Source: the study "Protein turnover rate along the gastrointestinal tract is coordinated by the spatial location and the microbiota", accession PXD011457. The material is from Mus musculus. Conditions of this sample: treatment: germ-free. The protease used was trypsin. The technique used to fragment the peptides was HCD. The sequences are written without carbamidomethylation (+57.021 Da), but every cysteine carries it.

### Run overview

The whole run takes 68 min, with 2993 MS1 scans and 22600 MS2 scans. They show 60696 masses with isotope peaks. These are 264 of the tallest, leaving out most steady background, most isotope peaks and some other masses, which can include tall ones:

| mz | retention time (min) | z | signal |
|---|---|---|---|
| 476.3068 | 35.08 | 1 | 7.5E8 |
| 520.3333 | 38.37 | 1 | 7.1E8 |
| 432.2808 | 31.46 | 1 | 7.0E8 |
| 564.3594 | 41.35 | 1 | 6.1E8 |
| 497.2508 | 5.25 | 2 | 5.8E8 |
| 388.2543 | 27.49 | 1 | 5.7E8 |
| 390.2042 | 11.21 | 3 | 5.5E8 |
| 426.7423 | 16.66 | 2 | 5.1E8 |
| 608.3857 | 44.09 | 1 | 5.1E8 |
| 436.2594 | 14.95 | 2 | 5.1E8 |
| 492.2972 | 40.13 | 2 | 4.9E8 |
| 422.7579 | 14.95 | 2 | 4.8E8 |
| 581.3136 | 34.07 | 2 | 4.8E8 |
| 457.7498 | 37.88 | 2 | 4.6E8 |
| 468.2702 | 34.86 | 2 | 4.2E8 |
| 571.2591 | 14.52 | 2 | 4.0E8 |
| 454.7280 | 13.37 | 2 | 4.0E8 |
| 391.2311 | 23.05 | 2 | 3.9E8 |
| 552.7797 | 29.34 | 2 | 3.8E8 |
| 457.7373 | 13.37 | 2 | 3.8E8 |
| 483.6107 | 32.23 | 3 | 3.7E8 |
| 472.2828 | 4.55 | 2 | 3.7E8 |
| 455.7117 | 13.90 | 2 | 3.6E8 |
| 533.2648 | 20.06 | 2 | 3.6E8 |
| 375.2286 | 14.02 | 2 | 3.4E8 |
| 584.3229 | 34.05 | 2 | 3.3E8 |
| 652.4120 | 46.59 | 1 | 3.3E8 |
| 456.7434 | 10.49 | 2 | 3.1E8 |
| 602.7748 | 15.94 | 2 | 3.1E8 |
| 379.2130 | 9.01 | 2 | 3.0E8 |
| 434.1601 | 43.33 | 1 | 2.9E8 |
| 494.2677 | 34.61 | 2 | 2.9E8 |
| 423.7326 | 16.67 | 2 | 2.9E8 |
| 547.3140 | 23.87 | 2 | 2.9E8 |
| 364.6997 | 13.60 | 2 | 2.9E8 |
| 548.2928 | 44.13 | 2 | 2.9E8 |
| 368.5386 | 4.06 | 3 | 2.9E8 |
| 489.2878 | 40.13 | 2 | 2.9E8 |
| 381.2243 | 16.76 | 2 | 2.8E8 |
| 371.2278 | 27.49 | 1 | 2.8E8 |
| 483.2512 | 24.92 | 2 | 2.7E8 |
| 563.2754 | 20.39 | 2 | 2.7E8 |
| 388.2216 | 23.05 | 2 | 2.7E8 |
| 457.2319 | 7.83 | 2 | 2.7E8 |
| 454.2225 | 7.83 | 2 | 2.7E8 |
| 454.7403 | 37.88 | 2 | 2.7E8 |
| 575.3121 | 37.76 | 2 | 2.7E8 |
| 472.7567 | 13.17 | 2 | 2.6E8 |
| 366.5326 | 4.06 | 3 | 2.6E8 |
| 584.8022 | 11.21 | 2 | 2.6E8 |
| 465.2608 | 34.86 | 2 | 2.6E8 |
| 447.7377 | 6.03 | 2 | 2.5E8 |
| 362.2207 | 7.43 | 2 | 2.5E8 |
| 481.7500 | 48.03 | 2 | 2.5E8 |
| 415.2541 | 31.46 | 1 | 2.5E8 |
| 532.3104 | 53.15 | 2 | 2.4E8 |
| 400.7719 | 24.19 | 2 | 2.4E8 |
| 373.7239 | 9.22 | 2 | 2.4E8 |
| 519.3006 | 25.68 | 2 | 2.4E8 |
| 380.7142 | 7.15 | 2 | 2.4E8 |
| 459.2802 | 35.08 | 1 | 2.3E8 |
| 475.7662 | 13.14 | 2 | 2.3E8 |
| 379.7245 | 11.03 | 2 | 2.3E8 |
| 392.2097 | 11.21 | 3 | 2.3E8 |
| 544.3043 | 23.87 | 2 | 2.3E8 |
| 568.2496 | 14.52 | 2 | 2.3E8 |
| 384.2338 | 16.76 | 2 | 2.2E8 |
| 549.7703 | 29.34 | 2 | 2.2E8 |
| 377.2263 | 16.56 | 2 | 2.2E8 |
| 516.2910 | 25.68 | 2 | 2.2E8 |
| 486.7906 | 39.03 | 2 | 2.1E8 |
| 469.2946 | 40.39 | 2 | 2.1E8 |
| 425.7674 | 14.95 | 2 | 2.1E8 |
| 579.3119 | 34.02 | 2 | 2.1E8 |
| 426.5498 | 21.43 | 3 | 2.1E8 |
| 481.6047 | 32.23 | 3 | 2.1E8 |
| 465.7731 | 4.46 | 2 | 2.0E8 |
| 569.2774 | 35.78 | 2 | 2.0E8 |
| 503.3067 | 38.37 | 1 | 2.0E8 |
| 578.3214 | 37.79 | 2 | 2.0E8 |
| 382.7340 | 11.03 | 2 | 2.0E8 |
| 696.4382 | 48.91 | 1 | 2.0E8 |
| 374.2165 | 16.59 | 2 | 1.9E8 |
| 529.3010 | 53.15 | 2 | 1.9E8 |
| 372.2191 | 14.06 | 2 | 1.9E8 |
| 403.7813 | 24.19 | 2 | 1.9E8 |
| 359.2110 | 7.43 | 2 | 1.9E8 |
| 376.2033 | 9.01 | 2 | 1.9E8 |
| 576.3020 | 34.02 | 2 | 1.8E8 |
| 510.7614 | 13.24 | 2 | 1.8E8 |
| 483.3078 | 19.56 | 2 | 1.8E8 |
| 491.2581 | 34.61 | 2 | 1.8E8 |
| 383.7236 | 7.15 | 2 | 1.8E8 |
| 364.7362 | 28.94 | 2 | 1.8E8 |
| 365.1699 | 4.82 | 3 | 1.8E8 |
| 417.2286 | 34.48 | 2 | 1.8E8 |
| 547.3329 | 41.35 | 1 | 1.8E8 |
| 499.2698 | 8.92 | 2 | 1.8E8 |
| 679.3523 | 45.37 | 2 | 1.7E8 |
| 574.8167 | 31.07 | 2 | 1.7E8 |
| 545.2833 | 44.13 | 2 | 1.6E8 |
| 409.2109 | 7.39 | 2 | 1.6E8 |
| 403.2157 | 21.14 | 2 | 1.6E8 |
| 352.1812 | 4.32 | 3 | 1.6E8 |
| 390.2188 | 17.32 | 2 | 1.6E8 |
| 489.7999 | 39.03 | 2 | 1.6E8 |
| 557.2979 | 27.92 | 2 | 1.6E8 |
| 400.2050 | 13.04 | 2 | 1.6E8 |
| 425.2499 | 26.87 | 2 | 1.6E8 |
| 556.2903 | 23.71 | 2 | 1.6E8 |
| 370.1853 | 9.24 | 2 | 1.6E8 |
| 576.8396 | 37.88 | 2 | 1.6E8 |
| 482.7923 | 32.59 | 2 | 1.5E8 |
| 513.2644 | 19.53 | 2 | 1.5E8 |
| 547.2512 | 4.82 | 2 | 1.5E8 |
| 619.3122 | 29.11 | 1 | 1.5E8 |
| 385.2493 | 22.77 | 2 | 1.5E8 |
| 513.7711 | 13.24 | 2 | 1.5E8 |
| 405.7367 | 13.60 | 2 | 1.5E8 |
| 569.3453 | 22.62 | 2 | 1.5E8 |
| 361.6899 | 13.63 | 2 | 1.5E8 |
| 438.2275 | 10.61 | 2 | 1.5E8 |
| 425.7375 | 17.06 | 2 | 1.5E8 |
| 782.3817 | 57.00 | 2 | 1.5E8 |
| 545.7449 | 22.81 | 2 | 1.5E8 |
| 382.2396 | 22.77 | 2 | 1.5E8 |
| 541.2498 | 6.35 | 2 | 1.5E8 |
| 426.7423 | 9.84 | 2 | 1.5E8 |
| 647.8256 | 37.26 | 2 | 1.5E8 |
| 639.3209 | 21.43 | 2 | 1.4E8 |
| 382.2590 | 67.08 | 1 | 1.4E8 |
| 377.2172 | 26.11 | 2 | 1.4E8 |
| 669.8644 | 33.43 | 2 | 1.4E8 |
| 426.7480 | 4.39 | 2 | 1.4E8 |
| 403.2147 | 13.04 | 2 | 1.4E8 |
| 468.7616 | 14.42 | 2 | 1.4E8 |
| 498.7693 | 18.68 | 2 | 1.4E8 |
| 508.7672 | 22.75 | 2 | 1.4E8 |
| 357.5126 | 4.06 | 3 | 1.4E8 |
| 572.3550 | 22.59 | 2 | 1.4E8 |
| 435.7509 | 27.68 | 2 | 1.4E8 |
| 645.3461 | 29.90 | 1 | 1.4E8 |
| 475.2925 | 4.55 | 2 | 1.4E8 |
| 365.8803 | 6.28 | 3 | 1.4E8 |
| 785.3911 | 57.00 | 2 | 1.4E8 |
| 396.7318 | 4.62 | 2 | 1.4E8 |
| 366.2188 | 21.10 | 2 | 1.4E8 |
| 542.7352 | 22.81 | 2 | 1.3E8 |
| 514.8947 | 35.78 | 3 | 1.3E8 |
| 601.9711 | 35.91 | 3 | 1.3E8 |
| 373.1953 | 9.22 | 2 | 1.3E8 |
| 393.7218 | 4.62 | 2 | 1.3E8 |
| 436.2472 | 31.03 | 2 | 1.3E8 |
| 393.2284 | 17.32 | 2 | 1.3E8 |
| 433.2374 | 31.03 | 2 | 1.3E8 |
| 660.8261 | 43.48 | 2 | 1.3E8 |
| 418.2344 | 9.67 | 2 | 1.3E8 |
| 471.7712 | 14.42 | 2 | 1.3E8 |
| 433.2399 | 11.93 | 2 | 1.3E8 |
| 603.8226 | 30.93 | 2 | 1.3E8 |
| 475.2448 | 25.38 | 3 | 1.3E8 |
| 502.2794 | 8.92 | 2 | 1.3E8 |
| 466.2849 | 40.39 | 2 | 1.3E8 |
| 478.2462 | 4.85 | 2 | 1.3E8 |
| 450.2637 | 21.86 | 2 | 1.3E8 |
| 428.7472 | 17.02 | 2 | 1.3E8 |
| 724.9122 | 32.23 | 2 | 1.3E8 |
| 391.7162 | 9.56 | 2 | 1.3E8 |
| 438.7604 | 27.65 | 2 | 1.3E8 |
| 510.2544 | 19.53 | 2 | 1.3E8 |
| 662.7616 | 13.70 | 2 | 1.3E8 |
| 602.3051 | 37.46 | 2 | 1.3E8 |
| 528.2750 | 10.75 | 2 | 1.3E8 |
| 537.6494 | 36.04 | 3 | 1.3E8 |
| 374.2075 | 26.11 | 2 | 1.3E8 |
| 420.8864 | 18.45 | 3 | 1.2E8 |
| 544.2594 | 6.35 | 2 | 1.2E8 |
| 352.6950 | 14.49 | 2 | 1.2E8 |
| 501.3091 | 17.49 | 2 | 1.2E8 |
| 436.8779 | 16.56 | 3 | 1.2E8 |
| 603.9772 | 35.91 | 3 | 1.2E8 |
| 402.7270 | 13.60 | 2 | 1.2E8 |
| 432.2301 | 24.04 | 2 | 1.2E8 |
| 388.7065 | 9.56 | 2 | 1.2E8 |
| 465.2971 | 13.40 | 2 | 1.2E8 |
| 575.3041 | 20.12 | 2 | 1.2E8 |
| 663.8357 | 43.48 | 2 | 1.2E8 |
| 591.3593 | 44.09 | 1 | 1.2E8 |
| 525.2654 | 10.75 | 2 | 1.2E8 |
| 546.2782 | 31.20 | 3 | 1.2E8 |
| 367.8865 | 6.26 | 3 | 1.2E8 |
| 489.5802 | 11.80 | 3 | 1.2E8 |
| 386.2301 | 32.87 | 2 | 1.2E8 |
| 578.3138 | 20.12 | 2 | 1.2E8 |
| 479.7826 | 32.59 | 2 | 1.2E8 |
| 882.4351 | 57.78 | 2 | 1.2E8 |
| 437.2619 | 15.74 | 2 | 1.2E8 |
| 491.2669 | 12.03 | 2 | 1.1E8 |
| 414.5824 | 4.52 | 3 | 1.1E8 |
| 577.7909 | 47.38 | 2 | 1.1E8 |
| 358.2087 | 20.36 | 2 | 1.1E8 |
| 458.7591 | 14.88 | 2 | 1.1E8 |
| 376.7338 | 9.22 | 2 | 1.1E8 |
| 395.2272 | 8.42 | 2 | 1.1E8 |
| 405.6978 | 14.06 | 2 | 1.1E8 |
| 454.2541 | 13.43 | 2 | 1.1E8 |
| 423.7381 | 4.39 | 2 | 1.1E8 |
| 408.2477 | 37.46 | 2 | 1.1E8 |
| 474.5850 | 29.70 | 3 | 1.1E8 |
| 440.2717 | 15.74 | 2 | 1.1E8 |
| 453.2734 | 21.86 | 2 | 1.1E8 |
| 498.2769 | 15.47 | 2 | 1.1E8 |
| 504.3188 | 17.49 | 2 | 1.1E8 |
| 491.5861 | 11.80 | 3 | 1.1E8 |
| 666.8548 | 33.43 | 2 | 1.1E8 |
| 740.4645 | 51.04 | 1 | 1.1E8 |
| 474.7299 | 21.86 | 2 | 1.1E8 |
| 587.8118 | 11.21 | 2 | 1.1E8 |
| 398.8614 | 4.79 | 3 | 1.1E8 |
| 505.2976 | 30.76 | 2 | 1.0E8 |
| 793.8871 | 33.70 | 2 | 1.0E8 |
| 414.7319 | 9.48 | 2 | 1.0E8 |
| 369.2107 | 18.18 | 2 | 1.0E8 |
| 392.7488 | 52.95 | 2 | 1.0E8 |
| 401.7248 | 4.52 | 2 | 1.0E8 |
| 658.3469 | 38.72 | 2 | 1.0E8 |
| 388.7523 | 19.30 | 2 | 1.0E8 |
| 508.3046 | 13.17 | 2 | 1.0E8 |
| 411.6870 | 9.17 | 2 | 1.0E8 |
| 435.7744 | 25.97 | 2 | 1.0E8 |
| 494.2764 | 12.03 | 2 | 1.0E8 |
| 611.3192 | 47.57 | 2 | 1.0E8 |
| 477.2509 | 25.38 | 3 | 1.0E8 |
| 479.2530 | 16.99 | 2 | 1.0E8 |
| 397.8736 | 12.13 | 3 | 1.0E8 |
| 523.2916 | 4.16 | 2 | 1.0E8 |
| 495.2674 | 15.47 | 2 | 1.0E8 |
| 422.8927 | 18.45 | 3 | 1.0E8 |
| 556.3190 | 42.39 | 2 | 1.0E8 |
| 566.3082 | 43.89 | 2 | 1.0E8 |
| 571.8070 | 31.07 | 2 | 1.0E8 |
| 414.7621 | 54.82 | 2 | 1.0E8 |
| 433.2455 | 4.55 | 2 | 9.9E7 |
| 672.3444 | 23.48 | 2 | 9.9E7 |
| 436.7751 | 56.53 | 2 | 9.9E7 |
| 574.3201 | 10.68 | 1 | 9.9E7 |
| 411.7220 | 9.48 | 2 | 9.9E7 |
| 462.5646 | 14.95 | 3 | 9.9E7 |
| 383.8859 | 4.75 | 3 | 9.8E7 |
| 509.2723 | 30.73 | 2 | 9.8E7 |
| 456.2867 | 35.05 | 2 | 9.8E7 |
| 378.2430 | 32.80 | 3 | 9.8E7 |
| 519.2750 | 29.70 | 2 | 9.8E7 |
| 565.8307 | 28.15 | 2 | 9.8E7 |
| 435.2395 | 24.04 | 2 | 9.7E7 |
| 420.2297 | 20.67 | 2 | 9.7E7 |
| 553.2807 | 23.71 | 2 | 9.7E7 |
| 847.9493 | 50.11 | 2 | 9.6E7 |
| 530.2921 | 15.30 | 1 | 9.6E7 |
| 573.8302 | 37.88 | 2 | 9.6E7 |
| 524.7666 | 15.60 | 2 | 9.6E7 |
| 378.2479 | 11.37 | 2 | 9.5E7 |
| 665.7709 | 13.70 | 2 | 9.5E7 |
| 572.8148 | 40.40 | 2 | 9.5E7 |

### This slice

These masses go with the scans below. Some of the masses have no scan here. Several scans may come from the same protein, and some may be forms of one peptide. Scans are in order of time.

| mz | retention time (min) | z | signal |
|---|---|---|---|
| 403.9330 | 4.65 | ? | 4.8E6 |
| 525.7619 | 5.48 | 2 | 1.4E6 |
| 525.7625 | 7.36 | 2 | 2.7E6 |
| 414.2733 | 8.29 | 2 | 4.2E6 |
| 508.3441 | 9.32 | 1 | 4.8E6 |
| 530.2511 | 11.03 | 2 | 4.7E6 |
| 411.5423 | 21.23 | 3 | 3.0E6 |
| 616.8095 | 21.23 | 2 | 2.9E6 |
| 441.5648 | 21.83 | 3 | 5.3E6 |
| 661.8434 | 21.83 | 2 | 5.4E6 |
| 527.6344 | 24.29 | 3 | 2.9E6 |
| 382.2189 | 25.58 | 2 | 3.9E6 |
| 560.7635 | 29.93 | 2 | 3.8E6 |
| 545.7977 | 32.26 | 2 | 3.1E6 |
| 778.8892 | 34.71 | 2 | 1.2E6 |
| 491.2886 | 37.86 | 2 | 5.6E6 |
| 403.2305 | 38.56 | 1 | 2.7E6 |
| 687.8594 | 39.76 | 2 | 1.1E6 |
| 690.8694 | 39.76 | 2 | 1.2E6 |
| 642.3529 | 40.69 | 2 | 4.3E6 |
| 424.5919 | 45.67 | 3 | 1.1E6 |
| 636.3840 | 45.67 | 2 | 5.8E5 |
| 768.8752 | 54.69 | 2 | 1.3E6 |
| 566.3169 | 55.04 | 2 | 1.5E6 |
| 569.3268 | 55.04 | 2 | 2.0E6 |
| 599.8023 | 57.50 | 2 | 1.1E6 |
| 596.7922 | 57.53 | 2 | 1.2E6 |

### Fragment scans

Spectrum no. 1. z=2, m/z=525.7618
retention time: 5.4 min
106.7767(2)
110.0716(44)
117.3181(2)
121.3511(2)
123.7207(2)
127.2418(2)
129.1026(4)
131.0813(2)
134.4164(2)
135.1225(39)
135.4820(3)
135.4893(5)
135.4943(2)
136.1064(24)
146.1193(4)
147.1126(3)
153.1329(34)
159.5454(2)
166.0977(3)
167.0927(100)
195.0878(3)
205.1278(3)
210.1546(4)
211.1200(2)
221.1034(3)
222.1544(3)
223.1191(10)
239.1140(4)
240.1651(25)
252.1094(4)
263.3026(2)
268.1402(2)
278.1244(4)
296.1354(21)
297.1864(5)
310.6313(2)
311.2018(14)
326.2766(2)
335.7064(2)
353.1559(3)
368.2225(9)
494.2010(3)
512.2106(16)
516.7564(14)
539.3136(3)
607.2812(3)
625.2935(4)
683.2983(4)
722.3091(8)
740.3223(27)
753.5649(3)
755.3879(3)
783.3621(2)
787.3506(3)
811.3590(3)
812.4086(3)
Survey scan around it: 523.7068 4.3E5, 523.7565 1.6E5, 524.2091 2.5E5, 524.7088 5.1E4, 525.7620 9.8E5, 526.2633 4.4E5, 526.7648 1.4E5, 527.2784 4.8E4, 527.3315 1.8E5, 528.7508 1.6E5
Shortlist:
* K[Label:13C(6)]METEDTGK[Label:13C(6)], probability 0.98
Fragment ions: 135.12 (y1-H2O); 136.11 (y1-NH3); 153.13 (y1); 210.15 (y2); 311.20 (y3); 516.76 (prec-H2O^2); 607.28 (b5-H2O); 625.29 (b5); 722.31 (b6-H2O); 740.32 (b6)

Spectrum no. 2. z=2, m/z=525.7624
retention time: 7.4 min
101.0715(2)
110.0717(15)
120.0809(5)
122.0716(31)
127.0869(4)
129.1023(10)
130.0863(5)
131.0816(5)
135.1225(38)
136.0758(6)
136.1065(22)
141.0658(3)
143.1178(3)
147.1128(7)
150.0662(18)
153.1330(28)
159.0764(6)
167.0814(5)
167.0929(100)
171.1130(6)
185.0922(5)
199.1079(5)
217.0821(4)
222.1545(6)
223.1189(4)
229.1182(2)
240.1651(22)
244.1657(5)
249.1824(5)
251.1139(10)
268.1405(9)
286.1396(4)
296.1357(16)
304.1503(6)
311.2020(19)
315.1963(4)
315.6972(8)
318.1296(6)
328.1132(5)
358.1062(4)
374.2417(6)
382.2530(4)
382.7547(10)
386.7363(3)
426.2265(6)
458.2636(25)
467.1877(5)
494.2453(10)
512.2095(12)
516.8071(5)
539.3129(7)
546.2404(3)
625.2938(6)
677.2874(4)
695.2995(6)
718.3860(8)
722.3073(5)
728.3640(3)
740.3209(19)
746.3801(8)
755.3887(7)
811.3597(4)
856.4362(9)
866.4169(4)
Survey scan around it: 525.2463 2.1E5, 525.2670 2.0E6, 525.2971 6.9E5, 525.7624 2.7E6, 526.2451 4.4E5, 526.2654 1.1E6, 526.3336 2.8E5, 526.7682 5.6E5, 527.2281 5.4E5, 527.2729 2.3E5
Shortlist:
* K[Label:13C(6)]METEDTGK[Label:13C(6)], probability 0.30
Fragment ions: 135.12 (y1-H2O); 136.11 (y1-NH3); 153.13 (y1); 304.15 (b5-H2O^2); 311.20 (y3); 426.23 (y4); 625.29 (b5); 722.31 (b6-H2O); 740.32 (b6)

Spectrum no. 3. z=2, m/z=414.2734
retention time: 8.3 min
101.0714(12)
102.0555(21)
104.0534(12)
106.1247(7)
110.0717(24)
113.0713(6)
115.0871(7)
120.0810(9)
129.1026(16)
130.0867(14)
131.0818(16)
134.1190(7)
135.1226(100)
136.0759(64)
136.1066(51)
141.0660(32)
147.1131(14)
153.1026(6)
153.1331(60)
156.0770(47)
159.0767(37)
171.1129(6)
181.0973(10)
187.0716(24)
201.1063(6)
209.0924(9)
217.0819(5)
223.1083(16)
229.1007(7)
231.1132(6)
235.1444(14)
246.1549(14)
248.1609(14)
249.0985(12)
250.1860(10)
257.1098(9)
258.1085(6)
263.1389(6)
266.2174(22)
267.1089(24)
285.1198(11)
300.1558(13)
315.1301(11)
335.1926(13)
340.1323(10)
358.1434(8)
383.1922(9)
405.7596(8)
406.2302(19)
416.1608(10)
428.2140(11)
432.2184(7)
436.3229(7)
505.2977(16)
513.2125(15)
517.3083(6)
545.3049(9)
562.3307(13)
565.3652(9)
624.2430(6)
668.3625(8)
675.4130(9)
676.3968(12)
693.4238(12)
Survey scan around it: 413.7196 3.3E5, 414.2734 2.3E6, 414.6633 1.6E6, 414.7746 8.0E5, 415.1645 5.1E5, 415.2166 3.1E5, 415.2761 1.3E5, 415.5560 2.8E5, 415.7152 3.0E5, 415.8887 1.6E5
Shortlist:
* K[Label:13C(6)]QEGLLK[Label:13C(6)], probability 0.99
Fragment ions: 101.07 (imm. Q); 102.06 (imm. E); 135.12 (y1-H2O); 136.11 (y1-NH3); 153.13 (y1); 246.15 (b2-NH3); 266.22 (y2); 300.16 (internal EGL); 315.13 (internal QEG); 405.76 (prec-NH3^2); 428.21 (internal QEGL); 432.22 (b4-NH3); 436.32 (y4); 545.30 (b5-NH3); 562.33 (b5); 565.37 (y5); 675.41 (b6); 676.40 (y6-NH3); 693.42 (y6)

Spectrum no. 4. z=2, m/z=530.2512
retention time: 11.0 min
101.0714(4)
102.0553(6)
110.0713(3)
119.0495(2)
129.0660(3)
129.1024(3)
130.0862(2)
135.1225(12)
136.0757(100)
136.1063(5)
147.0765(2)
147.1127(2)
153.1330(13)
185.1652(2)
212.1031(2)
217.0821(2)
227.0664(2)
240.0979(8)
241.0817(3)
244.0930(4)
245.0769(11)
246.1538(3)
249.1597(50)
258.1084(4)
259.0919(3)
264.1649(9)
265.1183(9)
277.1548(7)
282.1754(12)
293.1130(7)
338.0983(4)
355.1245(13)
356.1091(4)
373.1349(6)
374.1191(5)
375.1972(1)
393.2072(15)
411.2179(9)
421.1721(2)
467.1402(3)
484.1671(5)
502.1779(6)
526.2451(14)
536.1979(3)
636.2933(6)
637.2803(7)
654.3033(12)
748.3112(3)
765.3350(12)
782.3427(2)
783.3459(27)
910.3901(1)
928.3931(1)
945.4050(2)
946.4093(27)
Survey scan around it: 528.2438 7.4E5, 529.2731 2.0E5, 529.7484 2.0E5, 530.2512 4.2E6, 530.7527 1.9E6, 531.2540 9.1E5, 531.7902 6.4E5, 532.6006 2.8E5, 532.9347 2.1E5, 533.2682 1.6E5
Shortlist:
* IYEQDEEK[Label:13C(6)], probability 0.99
Fragment ions: 101.07 (imm. Q); 102.06 (imm. E); 135.12 (y1-H2O); 136.08 (imm. Y); 136.11 (y1-NH3); 153.13 (y1); 217.08 (internal DE-CO); 227.07 (internal DE-H2O); 240.10 (internal EQ-H2O); 241.08 (internal EE-H2O); 244.09 (internal QD); 245.08 (internal DE); 249.16 (a2); 258.11 (internal EQ); 259.09 (internal EE); 264.16 (y2-H2O); 265.12 (internal YE-CO); 277.15 (b2); 282.18 (y2); 293.11 (internal YE); 355.12 (internal EQD-H2O); 356.11 (internal DEE-H2O); 373.13 (internal EQD); 374.12 (internal DEE); 393.21 (y3-H2O); 411.22 (y3); 421.17 (internal YEQ); 502.18 (internal EQDE); 526.25 (y4); 536.20 (internal YEQD); 636.29 (y5-H2O); 637.28 (y5-NH3); 654.30 (y5); 765.34 (y6-H2O); 783.35 (y6); 928.39 (y7-H2O); 946.41 (y7)

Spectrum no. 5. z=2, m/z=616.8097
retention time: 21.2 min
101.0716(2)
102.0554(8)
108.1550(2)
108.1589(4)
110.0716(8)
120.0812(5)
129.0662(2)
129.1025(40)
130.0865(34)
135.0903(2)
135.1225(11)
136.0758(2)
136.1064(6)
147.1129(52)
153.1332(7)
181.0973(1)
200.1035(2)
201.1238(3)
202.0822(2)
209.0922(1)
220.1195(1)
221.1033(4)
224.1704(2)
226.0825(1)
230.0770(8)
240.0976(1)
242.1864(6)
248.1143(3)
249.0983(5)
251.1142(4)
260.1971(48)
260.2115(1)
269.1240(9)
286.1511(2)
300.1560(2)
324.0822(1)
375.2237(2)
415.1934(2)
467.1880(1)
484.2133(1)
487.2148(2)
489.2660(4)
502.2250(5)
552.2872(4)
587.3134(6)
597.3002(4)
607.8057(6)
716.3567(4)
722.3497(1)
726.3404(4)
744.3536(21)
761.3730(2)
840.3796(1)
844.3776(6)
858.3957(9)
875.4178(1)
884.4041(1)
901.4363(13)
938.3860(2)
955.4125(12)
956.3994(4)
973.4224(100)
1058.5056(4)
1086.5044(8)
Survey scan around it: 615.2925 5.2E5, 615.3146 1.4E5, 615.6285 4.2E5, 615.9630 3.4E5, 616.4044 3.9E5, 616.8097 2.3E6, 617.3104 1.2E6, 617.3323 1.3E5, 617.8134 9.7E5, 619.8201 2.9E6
Shortlist:
* ERESLENDLK, probability 0.99
Fragment ions: 102.06 (a1); 129.10 (y1-H2O); 130.09 (y1-NH3); 147.11 (y1); 201.12 (internal SL); 202.08 (internal ND-CO); 230.08 (internal ND); 242.19 (y2-H2O); 260.20 (y2); 269.12 (b2-NH3); 286.15 (b2); 375.22 (y3); 415.19 (b3); 484.21 (b4-H2O); 487.21 (b8^2); 489.27 (y4); 502.23 (b4); 552.29 (y9^2); 597.30 (b5-H2O); 607.81 (prec-H2O^2); 716.36 (a6); 726.34 (b6-H2O); 744.35 (b6); 840.38 (b7-H2O); 858.40 (b7); 955.41 (b8-H2O); 956.40 (b8-NH3); 973.42 (b8); 1058.51 (a9); 1086.50 (b9)

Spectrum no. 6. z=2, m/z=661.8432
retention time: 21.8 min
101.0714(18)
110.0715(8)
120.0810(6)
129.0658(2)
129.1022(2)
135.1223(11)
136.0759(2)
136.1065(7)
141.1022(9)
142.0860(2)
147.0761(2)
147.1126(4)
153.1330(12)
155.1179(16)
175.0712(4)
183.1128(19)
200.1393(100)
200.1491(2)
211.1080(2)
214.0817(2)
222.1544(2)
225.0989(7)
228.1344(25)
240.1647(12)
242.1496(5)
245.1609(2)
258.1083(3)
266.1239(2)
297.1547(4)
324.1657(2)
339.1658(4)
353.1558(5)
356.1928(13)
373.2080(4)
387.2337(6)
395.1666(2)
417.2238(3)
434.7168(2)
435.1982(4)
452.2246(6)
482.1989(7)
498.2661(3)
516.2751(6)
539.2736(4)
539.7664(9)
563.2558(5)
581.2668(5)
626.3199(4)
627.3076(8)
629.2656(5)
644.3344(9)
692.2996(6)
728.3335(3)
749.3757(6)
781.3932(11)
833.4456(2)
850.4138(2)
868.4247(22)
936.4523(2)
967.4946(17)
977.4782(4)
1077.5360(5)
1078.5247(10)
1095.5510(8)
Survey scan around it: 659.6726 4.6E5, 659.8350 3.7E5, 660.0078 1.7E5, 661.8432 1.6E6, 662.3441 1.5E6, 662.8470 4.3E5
Shortlist:
* NIQVSHQEFSK[Label:13C(6)], probability 0.99
Fragment ions: 101.07 (imm. Q); 110.07 (imm. H); 120.08 (imm. F); 135.12 (y1-H2O); 136.11 (y1-NH3); 153.13 (y1); 200.14 (a2); 211.11 (b2-NH3); 222.15 (y2-H2O); 225.10 (internal SH); 228.13 (b2); 240.16 (y2); 242.15 (internal IQ); 258.11 (internal QE); 266.12 (internal HQ); 324.17 (internal VSH); 339.17 (b3-NH3); 353.16 (internal SHQ); 356.19 (b3); 387.23 (y3); 395.17 (internal HQE); 434.72 (y7^2); 452.22 (internal QVSH); 482.20 (internal SHQE); 498.27 (y4-H2O); 516.28 (y4); 539.27 (y9-H2O^2); 539.77 (y9-NH3^2); 626.32 (y5-H2O); 627.31 (y5-NH3); 644.33 (y5); 781.39 (y6); 850.41 (y7-H2O); 868.42 (y7); 936.45 (b8); 967.49 (y8); 1077.54 (y9-H2O); 1078.52 (y9-NH3); 1095.55 (y9)

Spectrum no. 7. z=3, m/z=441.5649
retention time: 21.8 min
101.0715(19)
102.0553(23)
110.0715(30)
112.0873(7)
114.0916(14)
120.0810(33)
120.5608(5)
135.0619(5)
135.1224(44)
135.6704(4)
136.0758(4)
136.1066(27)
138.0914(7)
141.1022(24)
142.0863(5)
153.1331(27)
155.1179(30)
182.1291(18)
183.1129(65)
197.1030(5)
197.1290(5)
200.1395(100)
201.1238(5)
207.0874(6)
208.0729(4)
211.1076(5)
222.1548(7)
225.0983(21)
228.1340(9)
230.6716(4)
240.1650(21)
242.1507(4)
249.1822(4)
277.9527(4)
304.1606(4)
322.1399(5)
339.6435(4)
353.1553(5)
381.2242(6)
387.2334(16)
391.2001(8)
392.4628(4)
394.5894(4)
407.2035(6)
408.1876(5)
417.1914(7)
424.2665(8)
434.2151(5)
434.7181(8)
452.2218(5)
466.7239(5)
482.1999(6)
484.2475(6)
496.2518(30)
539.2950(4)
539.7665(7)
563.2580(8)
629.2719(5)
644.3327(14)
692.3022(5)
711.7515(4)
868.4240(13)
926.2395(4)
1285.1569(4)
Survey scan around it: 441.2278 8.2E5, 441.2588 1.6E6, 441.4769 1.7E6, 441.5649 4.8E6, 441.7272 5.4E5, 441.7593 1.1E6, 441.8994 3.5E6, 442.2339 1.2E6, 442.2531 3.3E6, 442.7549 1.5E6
Same neutral mass as scan 6, in a different charge state and at about the same time. Recurring here: scan 6's b2, y1, y2, y3, y5, y7 and y7^2.
Shortlist:
* NIQVSHQEFSK[Label:13C(6)], probability 0.99
Fragment ions: 101.07 (imm. Q); 102.06 (imm. E); 110.07 (imm. H); 120.08 (imm. F); 135.12 (y1-H2O); 136.11 (y1-NH3); 153.13 (y1); 197.10 (internal SH-CO); 200.14 (a2); 207.09 (internal SH-H2O); 211.11 (b2-NH3); 222.15 (y2-H2O); 225.10 (internal SH); 228.13 (b2); 240.17 (y2); 242.15 (internal IQ); 353.16 (internal SHQ); 387.23 (y3); 391.20 (y6^2); 434.72 (y7^2); 452.22 (internal QVSH); 482.20 (internal SHQE); 484.25 (y8^2); 539.77 (y9-NH3^2); 644.33 (y5); 868.42 (y7)

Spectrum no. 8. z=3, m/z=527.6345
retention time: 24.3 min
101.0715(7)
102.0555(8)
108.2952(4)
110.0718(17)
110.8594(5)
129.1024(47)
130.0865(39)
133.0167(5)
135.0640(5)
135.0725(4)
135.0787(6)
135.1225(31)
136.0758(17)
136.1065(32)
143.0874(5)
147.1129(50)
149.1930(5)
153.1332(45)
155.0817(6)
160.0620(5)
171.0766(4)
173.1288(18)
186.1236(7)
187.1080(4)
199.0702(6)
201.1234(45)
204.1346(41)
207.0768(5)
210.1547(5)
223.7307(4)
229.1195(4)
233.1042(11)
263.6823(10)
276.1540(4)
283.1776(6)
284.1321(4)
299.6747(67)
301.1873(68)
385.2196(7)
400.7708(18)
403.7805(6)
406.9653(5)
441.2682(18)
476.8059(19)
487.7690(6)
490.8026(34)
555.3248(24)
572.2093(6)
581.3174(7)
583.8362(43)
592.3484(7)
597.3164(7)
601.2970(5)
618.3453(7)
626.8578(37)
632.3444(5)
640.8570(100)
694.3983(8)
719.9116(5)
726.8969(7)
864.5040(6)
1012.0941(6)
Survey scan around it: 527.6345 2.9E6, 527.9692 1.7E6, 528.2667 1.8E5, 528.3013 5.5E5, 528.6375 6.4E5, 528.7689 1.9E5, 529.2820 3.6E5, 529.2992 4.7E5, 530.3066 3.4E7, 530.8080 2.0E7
Shortlist:
* LRRGDIIGVEGNPGK, probability 0.99
Fragment ions: 102.06 (imm. E); 129.10 (y1-H2O); 130.09 (y1-NH3); 147.11 (y1); 155.08 (internal PG); 186.12 (y2-H2O); 187.11 (y2-NH3); 201.12 (internal DI-CO); 204.13 (y2); 229.12 (internal DI); 283.18 (y3-H2O); 299.67 (b5^2); 301.19 (y3); 441.27 (b8^2); 490.80 (b9^2); 555.32 (b10^2); 581.32 (b5-NH3); 583.84 (b11^2); 601.30 (y6); 632.34 (b12-NH3^2); 640.86 (b12^2); 694.40 (b6-NH3); 864.50 (b8-NH3)

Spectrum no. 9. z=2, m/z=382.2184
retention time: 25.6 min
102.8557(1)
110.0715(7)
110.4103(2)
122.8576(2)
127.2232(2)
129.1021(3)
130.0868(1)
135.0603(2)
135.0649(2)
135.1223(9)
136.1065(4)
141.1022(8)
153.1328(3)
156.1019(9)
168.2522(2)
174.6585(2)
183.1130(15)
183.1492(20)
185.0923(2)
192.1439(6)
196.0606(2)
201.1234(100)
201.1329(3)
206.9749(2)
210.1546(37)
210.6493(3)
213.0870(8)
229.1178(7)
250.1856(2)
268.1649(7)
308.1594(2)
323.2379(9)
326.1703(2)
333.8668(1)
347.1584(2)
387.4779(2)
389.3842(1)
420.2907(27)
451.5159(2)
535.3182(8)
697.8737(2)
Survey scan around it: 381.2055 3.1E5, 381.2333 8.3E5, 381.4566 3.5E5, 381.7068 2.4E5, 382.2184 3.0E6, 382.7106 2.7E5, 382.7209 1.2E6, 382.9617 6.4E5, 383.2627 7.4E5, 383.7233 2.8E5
Shortlist:
* DLDPIGK[Label:13C(6)], probability 0.99
Fragment ions: 135.12 (y1-H2O); 136.11 (y1-NH3); 153.13 (y1); 185.09 (internal DP-CO); 192.14 (y2-H2O); 201.12 (a2); 210.15 (y2); 210.65 (y4^2); 213.09 (internal DP); 229.12 (b2); 268.16 (y5^2); 323.24 (y3); 326.17 (internal LDP); 420.29 (y4); 535.32 (y5)

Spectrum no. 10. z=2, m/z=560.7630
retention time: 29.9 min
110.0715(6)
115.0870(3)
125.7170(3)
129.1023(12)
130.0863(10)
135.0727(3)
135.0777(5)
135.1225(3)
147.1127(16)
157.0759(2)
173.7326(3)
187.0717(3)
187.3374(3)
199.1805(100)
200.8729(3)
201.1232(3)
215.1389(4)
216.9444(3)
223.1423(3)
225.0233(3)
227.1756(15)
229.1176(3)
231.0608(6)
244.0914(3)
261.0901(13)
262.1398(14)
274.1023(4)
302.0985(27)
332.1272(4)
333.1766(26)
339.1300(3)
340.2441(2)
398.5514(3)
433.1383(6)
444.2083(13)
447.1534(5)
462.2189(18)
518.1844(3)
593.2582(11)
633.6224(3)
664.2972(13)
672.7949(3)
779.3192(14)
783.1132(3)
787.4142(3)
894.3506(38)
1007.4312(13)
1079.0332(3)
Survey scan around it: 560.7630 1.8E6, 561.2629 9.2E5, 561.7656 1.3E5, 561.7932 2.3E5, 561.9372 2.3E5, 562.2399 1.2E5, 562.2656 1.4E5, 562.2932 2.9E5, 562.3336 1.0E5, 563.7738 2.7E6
Shortlist:
* LLDDAMEADK, probability 0.99
Fragment ions: 129.10 (y1-H2O); 130.09 (y1-NH3); 147.11 (y1); 187.07 (internal DA); 199.18 (a2); 201.12 (internal LD-CO); 227.18 (b2); 229.12 (internal LD); 231.06 (internal DD); 261.09 (internal ME); 262.14 (y2); 302.10 (internal DDA); 332.13 (internal AME); 333.18 (y3); 433.14 (internal DDAM); 444.21 (y4-H2O); 447.15 (internal DAME); 462.22 (y4); 593.26 (y5); 664.30 (y6); 779.32 (y7); 894.35 (y8); 1007.43 (y9)

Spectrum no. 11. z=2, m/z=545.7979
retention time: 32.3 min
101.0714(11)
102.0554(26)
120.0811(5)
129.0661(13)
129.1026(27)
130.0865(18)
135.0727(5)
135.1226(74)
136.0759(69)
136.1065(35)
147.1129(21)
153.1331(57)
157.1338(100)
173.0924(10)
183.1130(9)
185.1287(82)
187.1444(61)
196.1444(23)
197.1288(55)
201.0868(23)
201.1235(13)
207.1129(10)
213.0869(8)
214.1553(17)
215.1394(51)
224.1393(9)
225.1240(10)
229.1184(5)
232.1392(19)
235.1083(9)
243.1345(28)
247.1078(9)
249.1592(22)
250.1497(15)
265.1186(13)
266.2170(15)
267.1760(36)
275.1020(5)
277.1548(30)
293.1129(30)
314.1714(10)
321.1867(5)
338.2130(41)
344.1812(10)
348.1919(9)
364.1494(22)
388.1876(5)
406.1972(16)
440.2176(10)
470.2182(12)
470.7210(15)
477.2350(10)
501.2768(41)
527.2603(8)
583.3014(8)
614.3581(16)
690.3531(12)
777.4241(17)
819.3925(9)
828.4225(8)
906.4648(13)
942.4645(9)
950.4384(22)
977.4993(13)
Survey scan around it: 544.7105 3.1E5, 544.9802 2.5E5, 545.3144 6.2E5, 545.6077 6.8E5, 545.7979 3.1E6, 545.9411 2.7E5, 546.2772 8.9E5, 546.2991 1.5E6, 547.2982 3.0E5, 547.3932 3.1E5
Shortlist:
* LAEYLYANK[Label:13C(6)], probability 0.99
Fragment ions: 102.06 (imm. E); 135.12 (y1-H2O); 136.08 (imm. Y); 136.11 (y1-NH3); 153.13 (y1); 157.13 (a2); 185.13 (b2); 250.15 (y2-NH3); 267.18 (y2); 314.17 (b3); 321.19 (y3-NH3); 338.21 (y3); 348.19 (internal LYA); 364.15 (internal AEY); 388.19 (internal EYL-H2O); 406.20 (internal EYL); 440.22 (internal YLY); 477.24 (b4); 501.28 (y4); 614.36 (y5); 777.42 (y6); 906.46 (y7); 977.50 (y8)

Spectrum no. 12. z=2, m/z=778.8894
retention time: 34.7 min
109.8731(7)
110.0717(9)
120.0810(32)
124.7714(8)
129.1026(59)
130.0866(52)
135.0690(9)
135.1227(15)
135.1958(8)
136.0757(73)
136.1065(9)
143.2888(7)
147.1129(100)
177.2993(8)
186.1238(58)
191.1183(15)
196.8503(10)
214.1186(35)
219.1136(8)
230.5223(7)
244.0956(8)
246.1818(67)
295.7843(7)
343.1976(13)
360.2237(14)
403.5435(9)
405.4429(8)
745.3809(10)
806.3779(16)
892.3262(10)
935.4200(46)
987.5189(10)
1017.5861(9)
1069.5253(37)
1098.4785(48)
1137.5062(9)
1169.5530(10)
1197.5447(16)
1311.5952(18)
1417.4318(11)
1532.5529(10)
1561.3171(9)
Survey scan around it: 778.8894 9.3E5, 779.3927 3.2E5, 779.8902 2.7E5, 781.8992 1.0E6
Shortlist:
* NVASRYDEYVNVK, probability 0.99
Fragment ions: 129.10 (y1-H2O); 130.09 (y1-NH3); 136.08 (imm. Y); 147.11 (y1); 186.12 (a2); 214.12 (b2); 246.18 (y2); 343.20 (y3-NH3); 360.22 (y3); 806.38 (b7); 935.42 (b8); 1098.48 (b9); 1169.55 (a10); 1197.54 (b10); 1311.60 (b11)

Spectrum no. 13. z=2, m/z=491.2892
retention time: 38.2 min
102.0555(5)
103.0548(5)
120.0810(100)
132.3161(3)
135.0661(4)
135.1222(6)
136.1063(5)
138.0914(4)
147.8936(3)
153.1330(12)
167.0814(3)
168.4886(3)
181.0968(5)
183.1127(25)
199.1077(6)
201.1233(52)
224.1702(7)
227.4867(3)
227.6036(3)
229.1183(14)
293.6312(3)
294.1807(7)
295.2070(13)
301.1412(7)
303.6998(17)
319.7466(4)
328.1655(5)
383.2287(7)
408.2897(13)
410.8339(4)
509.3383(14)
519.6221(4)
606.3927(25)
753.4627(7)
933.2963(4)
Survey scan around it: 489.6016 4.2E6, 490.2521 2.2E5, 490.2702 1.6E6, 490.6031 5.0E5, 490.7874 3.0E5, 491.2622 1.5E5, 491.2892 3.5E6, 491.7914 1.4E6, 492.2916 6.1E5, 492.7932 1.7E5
Shortlist:
* EVFPTLAAK[Label:13C(6)], probability 0.99
Fragment ions: 102.06 (a1); 120.08 (imm. F); 135.12 (y1-H2O); 136.11 (y1-NH3); 153.13 (y1); 181.10 (internal PT-H2O); 199.11 (internal PT); 201.12 (a2); 224.17 (y2); 229.12 (b2); 295.21 (y3); 303.70 (y6^2); 383.23 (internal PTLA); 408.29 (y4); 509.34 (y5); 606.39 (y6); 753.46 (y7)

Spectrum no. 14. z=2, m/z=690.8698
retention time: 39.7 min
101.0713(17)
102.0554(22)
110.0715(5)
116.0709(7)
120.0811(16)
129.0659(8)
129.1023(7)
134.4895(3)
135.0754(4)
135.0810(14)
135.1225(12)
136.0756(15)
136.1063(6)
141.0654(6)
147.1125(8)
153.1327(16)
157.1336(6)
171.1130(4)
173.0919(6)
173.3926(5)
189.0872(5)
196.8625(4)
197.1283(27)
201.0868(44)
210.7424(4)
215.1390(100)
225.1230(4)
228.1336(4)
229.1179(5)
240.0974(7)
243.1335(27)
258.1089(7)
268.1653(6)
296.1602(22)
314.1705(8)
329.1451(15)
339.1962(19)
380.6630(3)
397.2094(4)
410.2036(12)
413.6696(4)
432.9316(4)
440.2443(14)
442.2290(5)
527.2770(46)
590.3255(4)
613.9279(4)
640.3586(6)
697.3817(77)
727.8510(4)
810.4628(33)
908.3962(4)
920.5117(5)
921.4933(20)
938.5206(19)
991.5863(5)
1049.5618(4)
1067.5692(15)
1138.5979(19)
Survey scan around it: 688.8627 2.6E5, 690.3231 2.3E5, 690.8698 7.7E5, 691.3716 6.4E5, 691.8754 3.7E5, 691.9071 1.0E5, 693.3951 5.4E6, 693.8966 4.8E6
Shortlist:
* ELAEQLGLSTGEK[Label:13C(6)], probability 0.99
Fragment ions: 101.07 (imm. Q); 102.06 (a1); 135.12 (y1-H2O); 136.11 (y1-NH3); 153.13 (y1); 171.11 (internal LG); 173.09 (internal AE-CO); 189.09 (internal ST); 201.09 (internal AE); 215.14 (a2); 225.12 (b2-H2O); 240.10 (internal EQ-H2O); 243.13 (b2); 258.11 (internal EQ); 296.16 (b3-H2O); 314.17 (b3); 329.15 (internal AEQ); 339.20 (y3); 440.24 (y4); 442.23 (internal LAEQ); 527.28 (y5); 640.36 (y6); 697.38 (y7); 810.46 (y8); 920.51 (y9-H2O); 921.49 (y9-NH3); 938.52 (y9); 1049.56 (y10-H2O); 1067.57 (y10); 1138.60 (y11)

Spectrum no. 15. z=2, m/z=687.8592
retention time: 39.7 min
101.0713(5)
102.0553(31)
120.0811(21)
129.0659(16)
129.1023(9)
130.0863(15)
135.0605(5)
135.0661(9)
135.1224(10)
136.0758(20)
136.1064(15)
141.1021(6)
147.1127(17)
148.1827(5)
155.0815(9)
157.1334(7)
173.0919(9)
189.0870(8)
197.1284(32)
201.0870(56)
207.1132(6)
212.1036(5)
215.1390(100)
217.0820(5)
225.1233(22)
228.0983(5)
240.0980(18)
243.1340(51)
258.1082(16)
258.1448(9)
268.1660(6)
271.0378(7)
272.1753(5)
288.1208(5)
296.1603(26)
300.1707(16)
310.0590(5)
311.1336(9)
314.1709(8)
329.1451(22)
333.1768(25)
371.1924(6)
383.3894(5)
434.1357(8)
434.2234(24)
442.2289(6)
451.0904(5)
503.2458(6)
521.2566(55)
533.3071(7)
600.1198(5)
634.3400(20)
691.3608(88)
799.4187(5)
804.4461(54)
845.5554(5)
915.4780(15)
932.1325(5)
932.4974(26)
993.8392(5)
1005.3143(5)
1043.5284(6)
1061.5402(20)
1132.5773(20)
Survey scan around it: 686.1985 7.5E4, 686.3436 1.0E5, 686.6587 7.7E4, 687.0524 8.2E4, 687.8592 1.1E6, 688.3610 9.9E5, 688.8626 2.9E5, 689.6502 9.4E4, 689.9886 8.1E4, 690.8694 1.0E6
Relative to scan 14, this peptide measures about 6.02 Da lighter. The peaks in common include that scan's b2 and b3. Moved by the same mass: that scan's y1 to 147.11, y3 to 333.18, y4 to 434.22, y5 to 521.26, y6 to 634.34.
Shortlist:
* ELAEQLGLSTGEK, probability 0.99
Fragment ions: 101.07 (imm. Q); 102.06 (a1); 129.10 (y1-H2O); 130.09 (y1-NH3); 147.11 (y1); 173.09 (internal AE-CO); 189.09 (internal ST); 201.09 (internal AE); 215.14 (a2); 225.12 (b2-H2O); 240.10 (internal EQ-H2O); 243.13 (b2); 258.11 (internal EQ); 258.14 (y2-H2O); 288.12 (internal TGE); 296.16 (b3-H2O); 311.13 (internal AEQ-H2O); 314.17 (b3); 329.15 (internal AEQ); 333.18 (y3); 371.19 (internal EQL); 434.22 (y4); 442.23 (internal LAEQ); 503.25 (y5-H2O); 521.26 (y5); 634.34 (y6); 691.36 (y7); 804.45 (y8); 915.48 (y9-NH3); 932.50 (y9); 1043.53 (y10-H2O); 1061.54 (y10); 1132.58 (y11)

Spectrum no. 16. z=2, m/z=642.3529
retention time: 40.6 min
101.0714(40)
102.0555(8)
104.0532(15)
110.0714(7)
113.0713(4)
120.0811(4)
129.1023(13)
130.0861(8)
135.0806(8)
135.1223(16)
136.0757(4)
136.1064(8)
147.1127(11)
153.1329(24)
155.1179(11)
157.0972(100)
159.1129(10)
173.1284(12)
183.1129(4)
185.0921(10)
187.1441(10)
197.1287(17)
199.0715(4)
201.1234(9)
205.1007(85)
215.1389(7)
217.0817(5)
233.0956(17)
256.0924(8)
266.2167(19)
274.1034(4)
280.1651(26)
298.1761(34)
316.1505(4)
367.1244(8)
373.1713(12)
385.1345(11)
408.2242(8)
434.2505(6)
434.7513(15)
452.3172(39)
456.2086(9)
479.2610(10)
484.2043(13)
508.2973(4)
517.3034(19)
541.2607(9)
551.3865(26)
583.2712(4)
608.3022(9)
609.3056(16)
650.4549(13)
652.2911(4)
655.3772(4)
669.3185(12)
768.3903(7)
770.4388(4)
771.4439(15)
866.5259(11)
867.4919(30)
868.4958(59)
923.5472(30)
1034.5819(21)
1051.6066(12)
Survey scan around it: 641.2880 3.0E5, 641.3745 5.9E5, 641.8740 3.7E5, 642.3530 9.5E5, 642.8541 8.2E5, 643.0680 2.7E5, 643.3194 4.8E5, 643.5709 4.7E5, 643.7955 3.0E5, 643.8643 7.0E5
Shortlist:
* TMQGSEVVSVLK[Label:13C(6)], probability 0.99
Fragment ions: 101.07 (imm. Q); 102.06 (imm. E); 104.05 (imm. M); 135.12 (y1-H2O); 136.11 (y1-NH3); 153.13 (y1); 205.10 (a2); 233.10 (b2); 256.09 (internal GSE-H2O); 266.22 (y2); 274.10 (internal GSE); 316.15 (internal SEV); 373.17 (internal GSEV); 452.32 (y4); 517.30 (y10-H2O^2); 551.39 (y5); 650.45 (y6); 866.53 (y8); 923.55 (y9); 1034.58 (y10-NH3); 1051.61 (y10)

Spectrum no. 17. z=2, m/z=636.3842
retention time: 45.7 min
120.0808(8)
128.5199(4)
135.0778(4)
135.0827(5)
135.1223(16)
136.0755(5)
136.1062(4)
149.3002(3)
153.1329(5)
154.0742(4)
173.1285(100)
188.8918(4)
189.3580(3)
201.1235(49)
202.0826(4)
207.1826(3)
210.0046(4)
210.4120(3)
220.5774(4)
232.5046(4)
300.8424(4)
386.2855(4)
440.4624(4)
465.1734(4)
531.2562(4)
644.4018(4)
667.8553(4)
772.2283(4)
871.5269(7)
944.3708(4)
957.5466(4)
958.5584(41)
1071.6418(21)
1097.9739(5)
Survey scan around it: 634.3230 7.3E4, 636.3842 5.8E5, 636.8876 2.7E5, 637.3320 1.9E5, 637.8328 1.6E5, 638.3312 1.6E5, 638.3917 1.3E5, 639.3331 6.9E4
Shortlist:
* SLLSNLDEIK[Label:13C(6)]K[Label:13C(6)], probability 0.99
Fragment ions: 135.12 (y1-H2O); 136.11 (y1-NH3); 153.13 (y1); 173.13 (a2); 201.12 (b2); 202.08 (internal SN); 644.40 (y5); 871.53 (y7); 958.56 (y8); 1071.64 (y9)

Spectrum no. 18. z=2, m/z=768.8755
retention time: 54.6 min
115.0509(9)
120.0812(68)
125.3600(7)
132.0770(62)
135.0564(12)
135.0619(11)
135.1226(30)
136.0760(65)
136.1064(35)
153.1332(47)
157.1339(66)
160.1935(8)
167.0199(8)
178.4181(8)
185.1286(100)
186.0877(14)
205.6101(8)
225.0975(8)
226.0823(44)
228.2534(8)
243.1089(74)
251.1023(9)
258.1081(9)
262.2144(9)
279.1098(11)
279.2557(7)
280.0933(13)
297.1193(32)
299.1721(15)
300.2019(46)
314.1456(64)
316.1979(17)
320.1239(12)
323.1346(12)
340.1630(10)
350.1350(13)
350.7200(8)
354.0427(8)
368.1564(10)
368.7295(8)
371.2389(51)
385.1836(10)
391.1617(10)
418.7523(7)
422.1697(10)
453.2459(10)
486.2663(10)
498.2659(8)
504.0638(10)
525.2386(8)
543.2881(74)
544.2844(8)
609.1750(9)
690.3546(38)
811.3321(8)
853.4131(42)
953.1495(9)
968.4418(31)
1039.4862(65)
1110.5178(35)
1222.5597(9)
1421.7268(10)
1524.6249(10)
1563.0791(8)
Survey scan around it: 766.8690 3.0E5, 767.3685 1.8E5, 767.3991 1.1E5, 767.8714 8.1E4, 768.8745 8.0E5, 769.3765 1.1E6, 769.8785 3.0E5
Shortlist:
* LANQAADYFGDAFK[Label:13C(6)], probability 0.99
Fragment ions: 120.08 (imm. F); 135.12 (y1-H2O); 136.08 (imm. Y); 136.11 (y1-NH3); 153.13 (y1); 157.13 (a2); 185.13 (b2); 186.09 (internal AN); 243.11 (internal NQ); 258.11 (internal AAD); 299.17 (b3); 300.20 (y2); 314.15 (internal ANQ); 320.12 (internal FGD); 350.14 (internal ADY); 371.24 (y3); 385.18 (internal ANQA); 391.16 (internal FGDA); 486.27 (y4); 498.27 (b5); 543.29 (y5); 690.35 (y6); 853.41 (y7); 968.44 (y8); 1039.49 (y9); 1110.52 (y10)

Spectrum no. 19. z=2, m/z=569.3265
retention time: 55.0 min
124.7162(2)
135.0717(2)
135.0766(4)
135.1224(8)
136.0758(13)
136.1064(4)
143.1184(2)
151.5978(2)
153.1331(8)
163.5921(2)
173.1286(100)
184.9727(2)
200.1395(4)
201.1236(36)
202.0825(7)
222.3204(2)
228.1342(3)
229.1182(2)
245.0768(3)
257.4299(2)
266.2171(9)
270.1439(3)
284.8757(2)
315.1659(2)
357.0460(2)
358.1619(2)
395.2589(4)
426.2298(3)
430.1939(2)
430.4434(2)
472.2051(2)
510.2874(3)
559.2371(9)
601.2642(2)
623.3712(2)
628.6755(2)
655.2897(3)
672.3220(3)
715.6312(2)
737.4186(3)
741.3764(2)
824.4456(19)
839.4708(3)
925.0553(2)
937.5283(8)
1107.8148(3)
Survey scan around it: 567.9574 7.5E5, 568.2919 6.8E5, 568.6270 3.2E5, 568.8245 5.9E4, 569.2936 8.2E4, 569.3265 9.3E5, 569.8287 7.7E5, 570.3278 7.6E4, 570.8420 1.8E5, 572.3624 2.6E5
Compared with scan 17, the neutral mass is about 134.12 Da lighter. Recurring here: scan 17's b2 and y1. Moved by the same mass: that scan's y5 to 510.29 (y4 here), y7 to 737.42 (y6 here), y8 to 824.45 (y7 here), y9 to 937.53 (y8 here).
Shortlist:
* SLLSNLDEIK[Label:13C(6)], probability 0.99
Fragment ions: 135.12 (y1-H2O); 136.11 (y1-NH3); 153.13 (y1); 173.13 (a2); 200.14 (internal NL-CO); 201.12 (b2); 202.08 (internal SN); 228.13 (internal NL); 229.12 (internal LD); 245.08 (internal DE); 266.22 (y2); 315.17 (internal LSN); 358.16 (internal LDE); 395.26 (y3); 430.19 (internal SNLD); 472.21 (internal NLDE); 510.29 (y4); 623.37 (y5); 737.42 (y6); 824.45 (y7); 937.53 (y8)

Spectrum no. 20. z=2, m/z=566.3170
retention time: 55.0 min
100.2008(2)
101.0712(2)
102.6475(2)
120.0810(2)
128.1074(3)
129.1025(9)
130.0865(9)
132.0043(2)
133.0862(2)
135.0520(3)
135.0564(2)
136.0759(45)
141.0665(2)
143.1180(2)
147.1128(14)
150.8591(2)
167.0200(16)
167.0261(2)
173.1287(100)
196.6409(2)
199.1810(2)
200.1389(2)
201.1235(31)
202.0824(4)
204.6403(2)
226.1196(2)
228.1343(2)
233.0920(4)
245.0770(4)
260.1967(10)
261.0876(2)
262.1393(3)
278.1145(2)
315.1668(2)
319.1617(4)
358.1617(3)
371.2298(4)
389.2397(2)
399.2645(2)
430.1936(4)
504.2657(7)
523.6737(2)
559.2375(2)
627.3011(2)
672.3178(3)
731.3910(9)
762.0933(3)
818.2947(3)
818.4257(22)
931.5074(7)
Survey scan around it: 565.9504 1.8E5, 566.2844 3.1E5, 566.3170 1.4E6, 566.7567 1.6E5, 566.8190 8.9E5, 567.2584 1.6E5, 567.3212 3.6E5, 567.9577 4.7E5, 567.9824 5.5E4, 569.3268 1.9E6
Compared with scan 19, the neutral mass is about 6.02 Da lighter. The peaks in common include scan 19's b2. Moved by the same mass: scan 19's y1 to 147.11, y2 to 260.20, y3 to 389.24, y4 to 504.27, y6 to 731.39.
Shortlist:
* SLLSNLDEIK, probability 0.99
Fragment ions: 129.10 (y1-H2O); 130.09 (y1-NH3); 147.11 (y1); 173.13 (a2); 200.14 (internal NL-CO); 201.12 (b2); 202.08 (internal SN); 228.13 (internal NL); 245.08 (internal DE); 260.20 (y2); 315.17 (internal LSN); 358.16 (internal LDE); 371.23 (y3-H2O); 389.24 (y3); 430.19 (internal SNLD); 504.27 (y4); 731.39 (y6); 818.43 (y7); 931.51 (y8)

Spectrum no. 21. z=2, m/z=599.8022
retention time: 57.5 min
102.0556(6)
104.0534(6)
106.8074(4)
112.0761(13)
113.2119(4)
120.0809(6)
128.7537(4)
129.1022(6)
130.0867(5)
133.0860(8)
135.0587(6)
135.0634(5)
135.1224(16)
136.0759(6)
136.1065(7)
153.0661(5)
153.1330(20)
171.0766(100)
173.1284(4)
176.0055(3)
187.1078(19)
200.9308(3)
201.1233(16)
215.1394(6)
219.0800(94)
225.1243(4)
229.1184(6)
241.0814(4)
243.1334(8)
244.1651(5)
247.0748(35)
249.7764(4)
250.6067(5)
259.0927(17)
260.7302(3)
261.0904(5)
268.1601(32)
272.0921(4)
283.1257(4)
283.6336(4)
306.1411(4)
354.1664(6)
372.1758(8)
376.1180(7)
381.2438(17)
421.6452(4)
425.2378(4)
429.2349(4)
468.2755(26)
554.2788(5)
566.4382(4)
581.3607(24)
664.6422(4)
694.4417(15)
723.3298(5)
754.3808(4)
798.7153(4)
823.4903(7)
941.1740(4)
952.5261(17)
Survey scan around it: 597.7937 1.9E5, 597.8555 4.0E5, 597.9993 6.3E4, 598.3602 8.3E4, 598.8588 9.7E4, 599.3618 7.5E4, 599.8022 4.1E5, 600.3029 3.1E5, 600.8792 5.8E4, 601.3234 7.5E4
Shortlist:
* DMEELLSLDK[Label:13C(6)], probability 0.99
Fragment ions: 102.06 (imm. E); 104.05 (imm. M); 135.12 (y1-H2O); 136.11 (y1-NH3); 153.13 (y1); 173.13 (internal LS-CO); 201.12 (internal LS); 215.14 (internal EL-CO); 219.08 (a2); 225.12 (internal EL-H2O); 229.12 (internal LD); 241.08 (internal EE-H2O); 243.13 (internal EL); 247.07 (b2); 259.09 (internal EE); 261.09 (internal ME); 268.16 (y2); 354.17 (internal EEL-H2O); 372.18 (internal EEL); 376.12 (b3); 381.24 (y3); 429.23 (internal LSLD); 468.28 (y4); 581.36 (y5); 694.44 (y6); 823.49 (y7); 952.53 (y8)

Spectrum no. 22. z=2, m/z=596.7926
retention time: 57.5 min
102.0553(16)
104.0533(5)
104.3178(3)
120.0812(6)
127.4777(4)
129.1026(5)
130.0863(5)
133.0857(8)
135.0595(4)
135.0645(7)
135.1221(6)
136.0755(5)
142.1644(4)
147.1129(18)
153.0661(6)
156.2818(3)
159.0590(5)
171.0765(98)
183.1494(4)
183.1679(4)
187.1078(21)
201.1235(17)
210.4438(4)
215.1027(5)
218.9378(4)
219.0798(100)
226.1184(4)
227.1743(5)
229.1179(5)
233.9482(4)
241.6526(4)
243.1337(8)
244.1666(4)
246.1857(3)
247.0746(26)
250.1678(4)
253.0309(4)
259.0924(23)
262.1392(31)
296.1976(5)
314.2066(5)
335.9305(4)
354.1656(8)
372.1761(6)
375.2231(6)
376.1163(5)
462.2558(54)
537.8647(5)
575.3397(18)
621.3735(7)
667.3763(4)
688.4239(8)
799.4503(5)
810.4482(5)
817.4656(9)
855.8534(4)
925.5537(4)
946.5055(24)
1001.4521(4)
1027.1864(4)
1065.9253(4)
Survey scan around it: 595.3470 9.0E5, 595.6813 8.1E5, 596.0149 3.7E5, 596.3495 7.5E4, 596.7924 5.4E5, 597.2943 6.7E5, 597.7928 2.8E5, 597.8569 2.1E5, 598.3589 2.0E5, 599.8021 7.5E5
Against scan 21, the neutral mass is about 6.02 Da lighter. The peaks in common include that scan's b2 and b3. Moved by the same mass: that scan's y1 to 147.11, y2 to 262.14, y3 to 375.22, y4 to 462.26, y5 to 575.34.
Shortlist:
* DMEELLSLDK, probability 0.99
Fragment ions: 102.06 (imm. E); 104.05 (imm. M); 129.10 (y1-H2O); 130.09 (y1-NH3); 147.11 (y1); 201.12 (internal LS); 219.08 (a2); 227.17 (internal LL); 229.12 (internal LD); 243.13 (internal EL); 247.07 (b2); 259.09 (internal EE); 262.14 (y2); 296.20 (internal LLS-H2O); 314.21 (internal LLS); 354.17 (internal EEL-H2O); 372.18 (internal EEL); 375.22 (y3); 376.12 (b3); 462.26 (y4); 575.34 (y5); 688.42 (y6); 799.45 (y7-H2O); 817.47 (y7); 946.51 (y8)

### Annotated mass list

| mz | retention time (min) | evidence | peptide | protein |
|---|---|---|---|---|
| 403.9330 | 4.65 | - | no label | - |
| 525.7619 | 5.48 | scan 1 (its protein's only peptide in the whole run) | K[Label:13C(6)]METEDTGK[Label:13C(6)] | Cfap46 (rests on one peptide) |
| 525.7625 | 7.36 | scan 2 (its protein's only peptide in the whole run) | K[Label:13C(6)]METEDTGK[Label:13C(6)] (only a guess) | Cfap46, if the peptide is right (rests on one peptide) |
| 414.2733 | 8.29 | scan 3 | K[Label:13C(6)]QEGLLK[Label:13C(6)] | Pdcd6ip |
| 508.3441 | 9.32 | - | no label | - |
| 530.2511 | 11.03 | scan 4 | IYEQDEEK[Label:13C(6)] | Glod4 |
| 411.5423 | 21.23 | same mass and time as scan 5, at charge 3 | ERESLENDLK | Pdcd6ip |
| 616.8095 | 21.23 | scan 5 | ERESLENDLK | Pdcd6ip |
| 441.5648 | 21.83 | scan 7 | NIQVSHQEFSK[Label:13C(6)] | Pdcd6ip |
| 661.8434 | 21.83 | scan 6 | NIQVSHQEFSK[Label:13C(6)] | Pdcd6ip |
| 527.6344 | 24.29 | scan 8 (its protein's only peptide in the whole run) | LRRGDIIGVEGNPGK | Kars1 (rests on one peptide) |
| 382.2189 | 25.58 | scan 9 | DLDPIGK[Label:13C(6)] | Pdcd6ip |
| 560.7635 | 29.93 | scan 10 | LLDDAMEADK | Glod4 |
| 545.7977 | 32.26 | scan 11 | LAEYLYANK[Label:13C(6)] | Me2 |
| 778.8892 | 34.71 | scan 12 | NVASRYDEYVNVK | Pdcd6ip |
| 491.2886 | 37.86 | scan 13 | EVFPTLAAK[Label:13C(6)] | Pdcd6ip |
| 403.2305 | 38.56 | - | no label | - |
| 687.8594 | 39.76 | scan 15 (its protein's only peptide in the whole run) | ELAEQLGLSTGEK | Eif3g (rests on one peptide) |
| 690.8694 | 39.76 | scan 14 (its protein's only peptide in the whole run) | ELAEQLGLSTGEK[Label:13C(6)] | Eif3g (rests on one peptide) |
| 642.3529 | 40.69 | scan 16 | TMQGSEVVSVLK[Label:13C(6)] | Pdcd6ip |
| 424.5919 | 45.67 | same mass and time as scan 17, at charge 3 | SLLSNLDEIK[Label:13C(6)]K[Label:13C(6)] | Pdcd6ip |
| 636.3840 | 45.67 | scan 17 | SLLSNLDEIK[Label:13C(6)]K[Label:13C(6)] | Pdcd6ip |
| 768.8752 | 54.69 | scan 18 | LANQAADYFGDAFK[Label:13C(6)] | Pdcd6ip |
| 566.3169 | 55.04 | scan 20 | SLLSNLDEIK | Pdcd6ip |
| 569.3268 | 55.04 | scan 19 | SLLSNLDEIK[Label:13C(6)] | Pdcd6ip |
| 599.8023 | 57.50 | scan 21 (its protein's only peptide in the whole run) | DMEELLSLDK[Label:13C(6)] | Akr1e2 (rests on one peptide) |
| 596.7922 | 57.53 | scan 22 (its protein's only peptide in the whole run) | DMEELLSLDK | Akr1e2 (rests on one peptide) |

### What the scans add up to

- Scans 3, 5, 6, 7, 9, 12, 13, 16, 17, 18, 19 and 20: 10 peptides of Programmed cell death 6-interacting protein (Pdcd6ip, Q9WU78). These scans cover residues 216-229, 240-248, 286-298, 328-334, 542-574 and 621-638 of its 869 residues.
- Scans 4 and 10: 2 peptides of Glyoxalase domain-containing protein 4 (Glod4, Q9CPV4). These scans cover residues 163-170 and 274-283 of its 298 residues.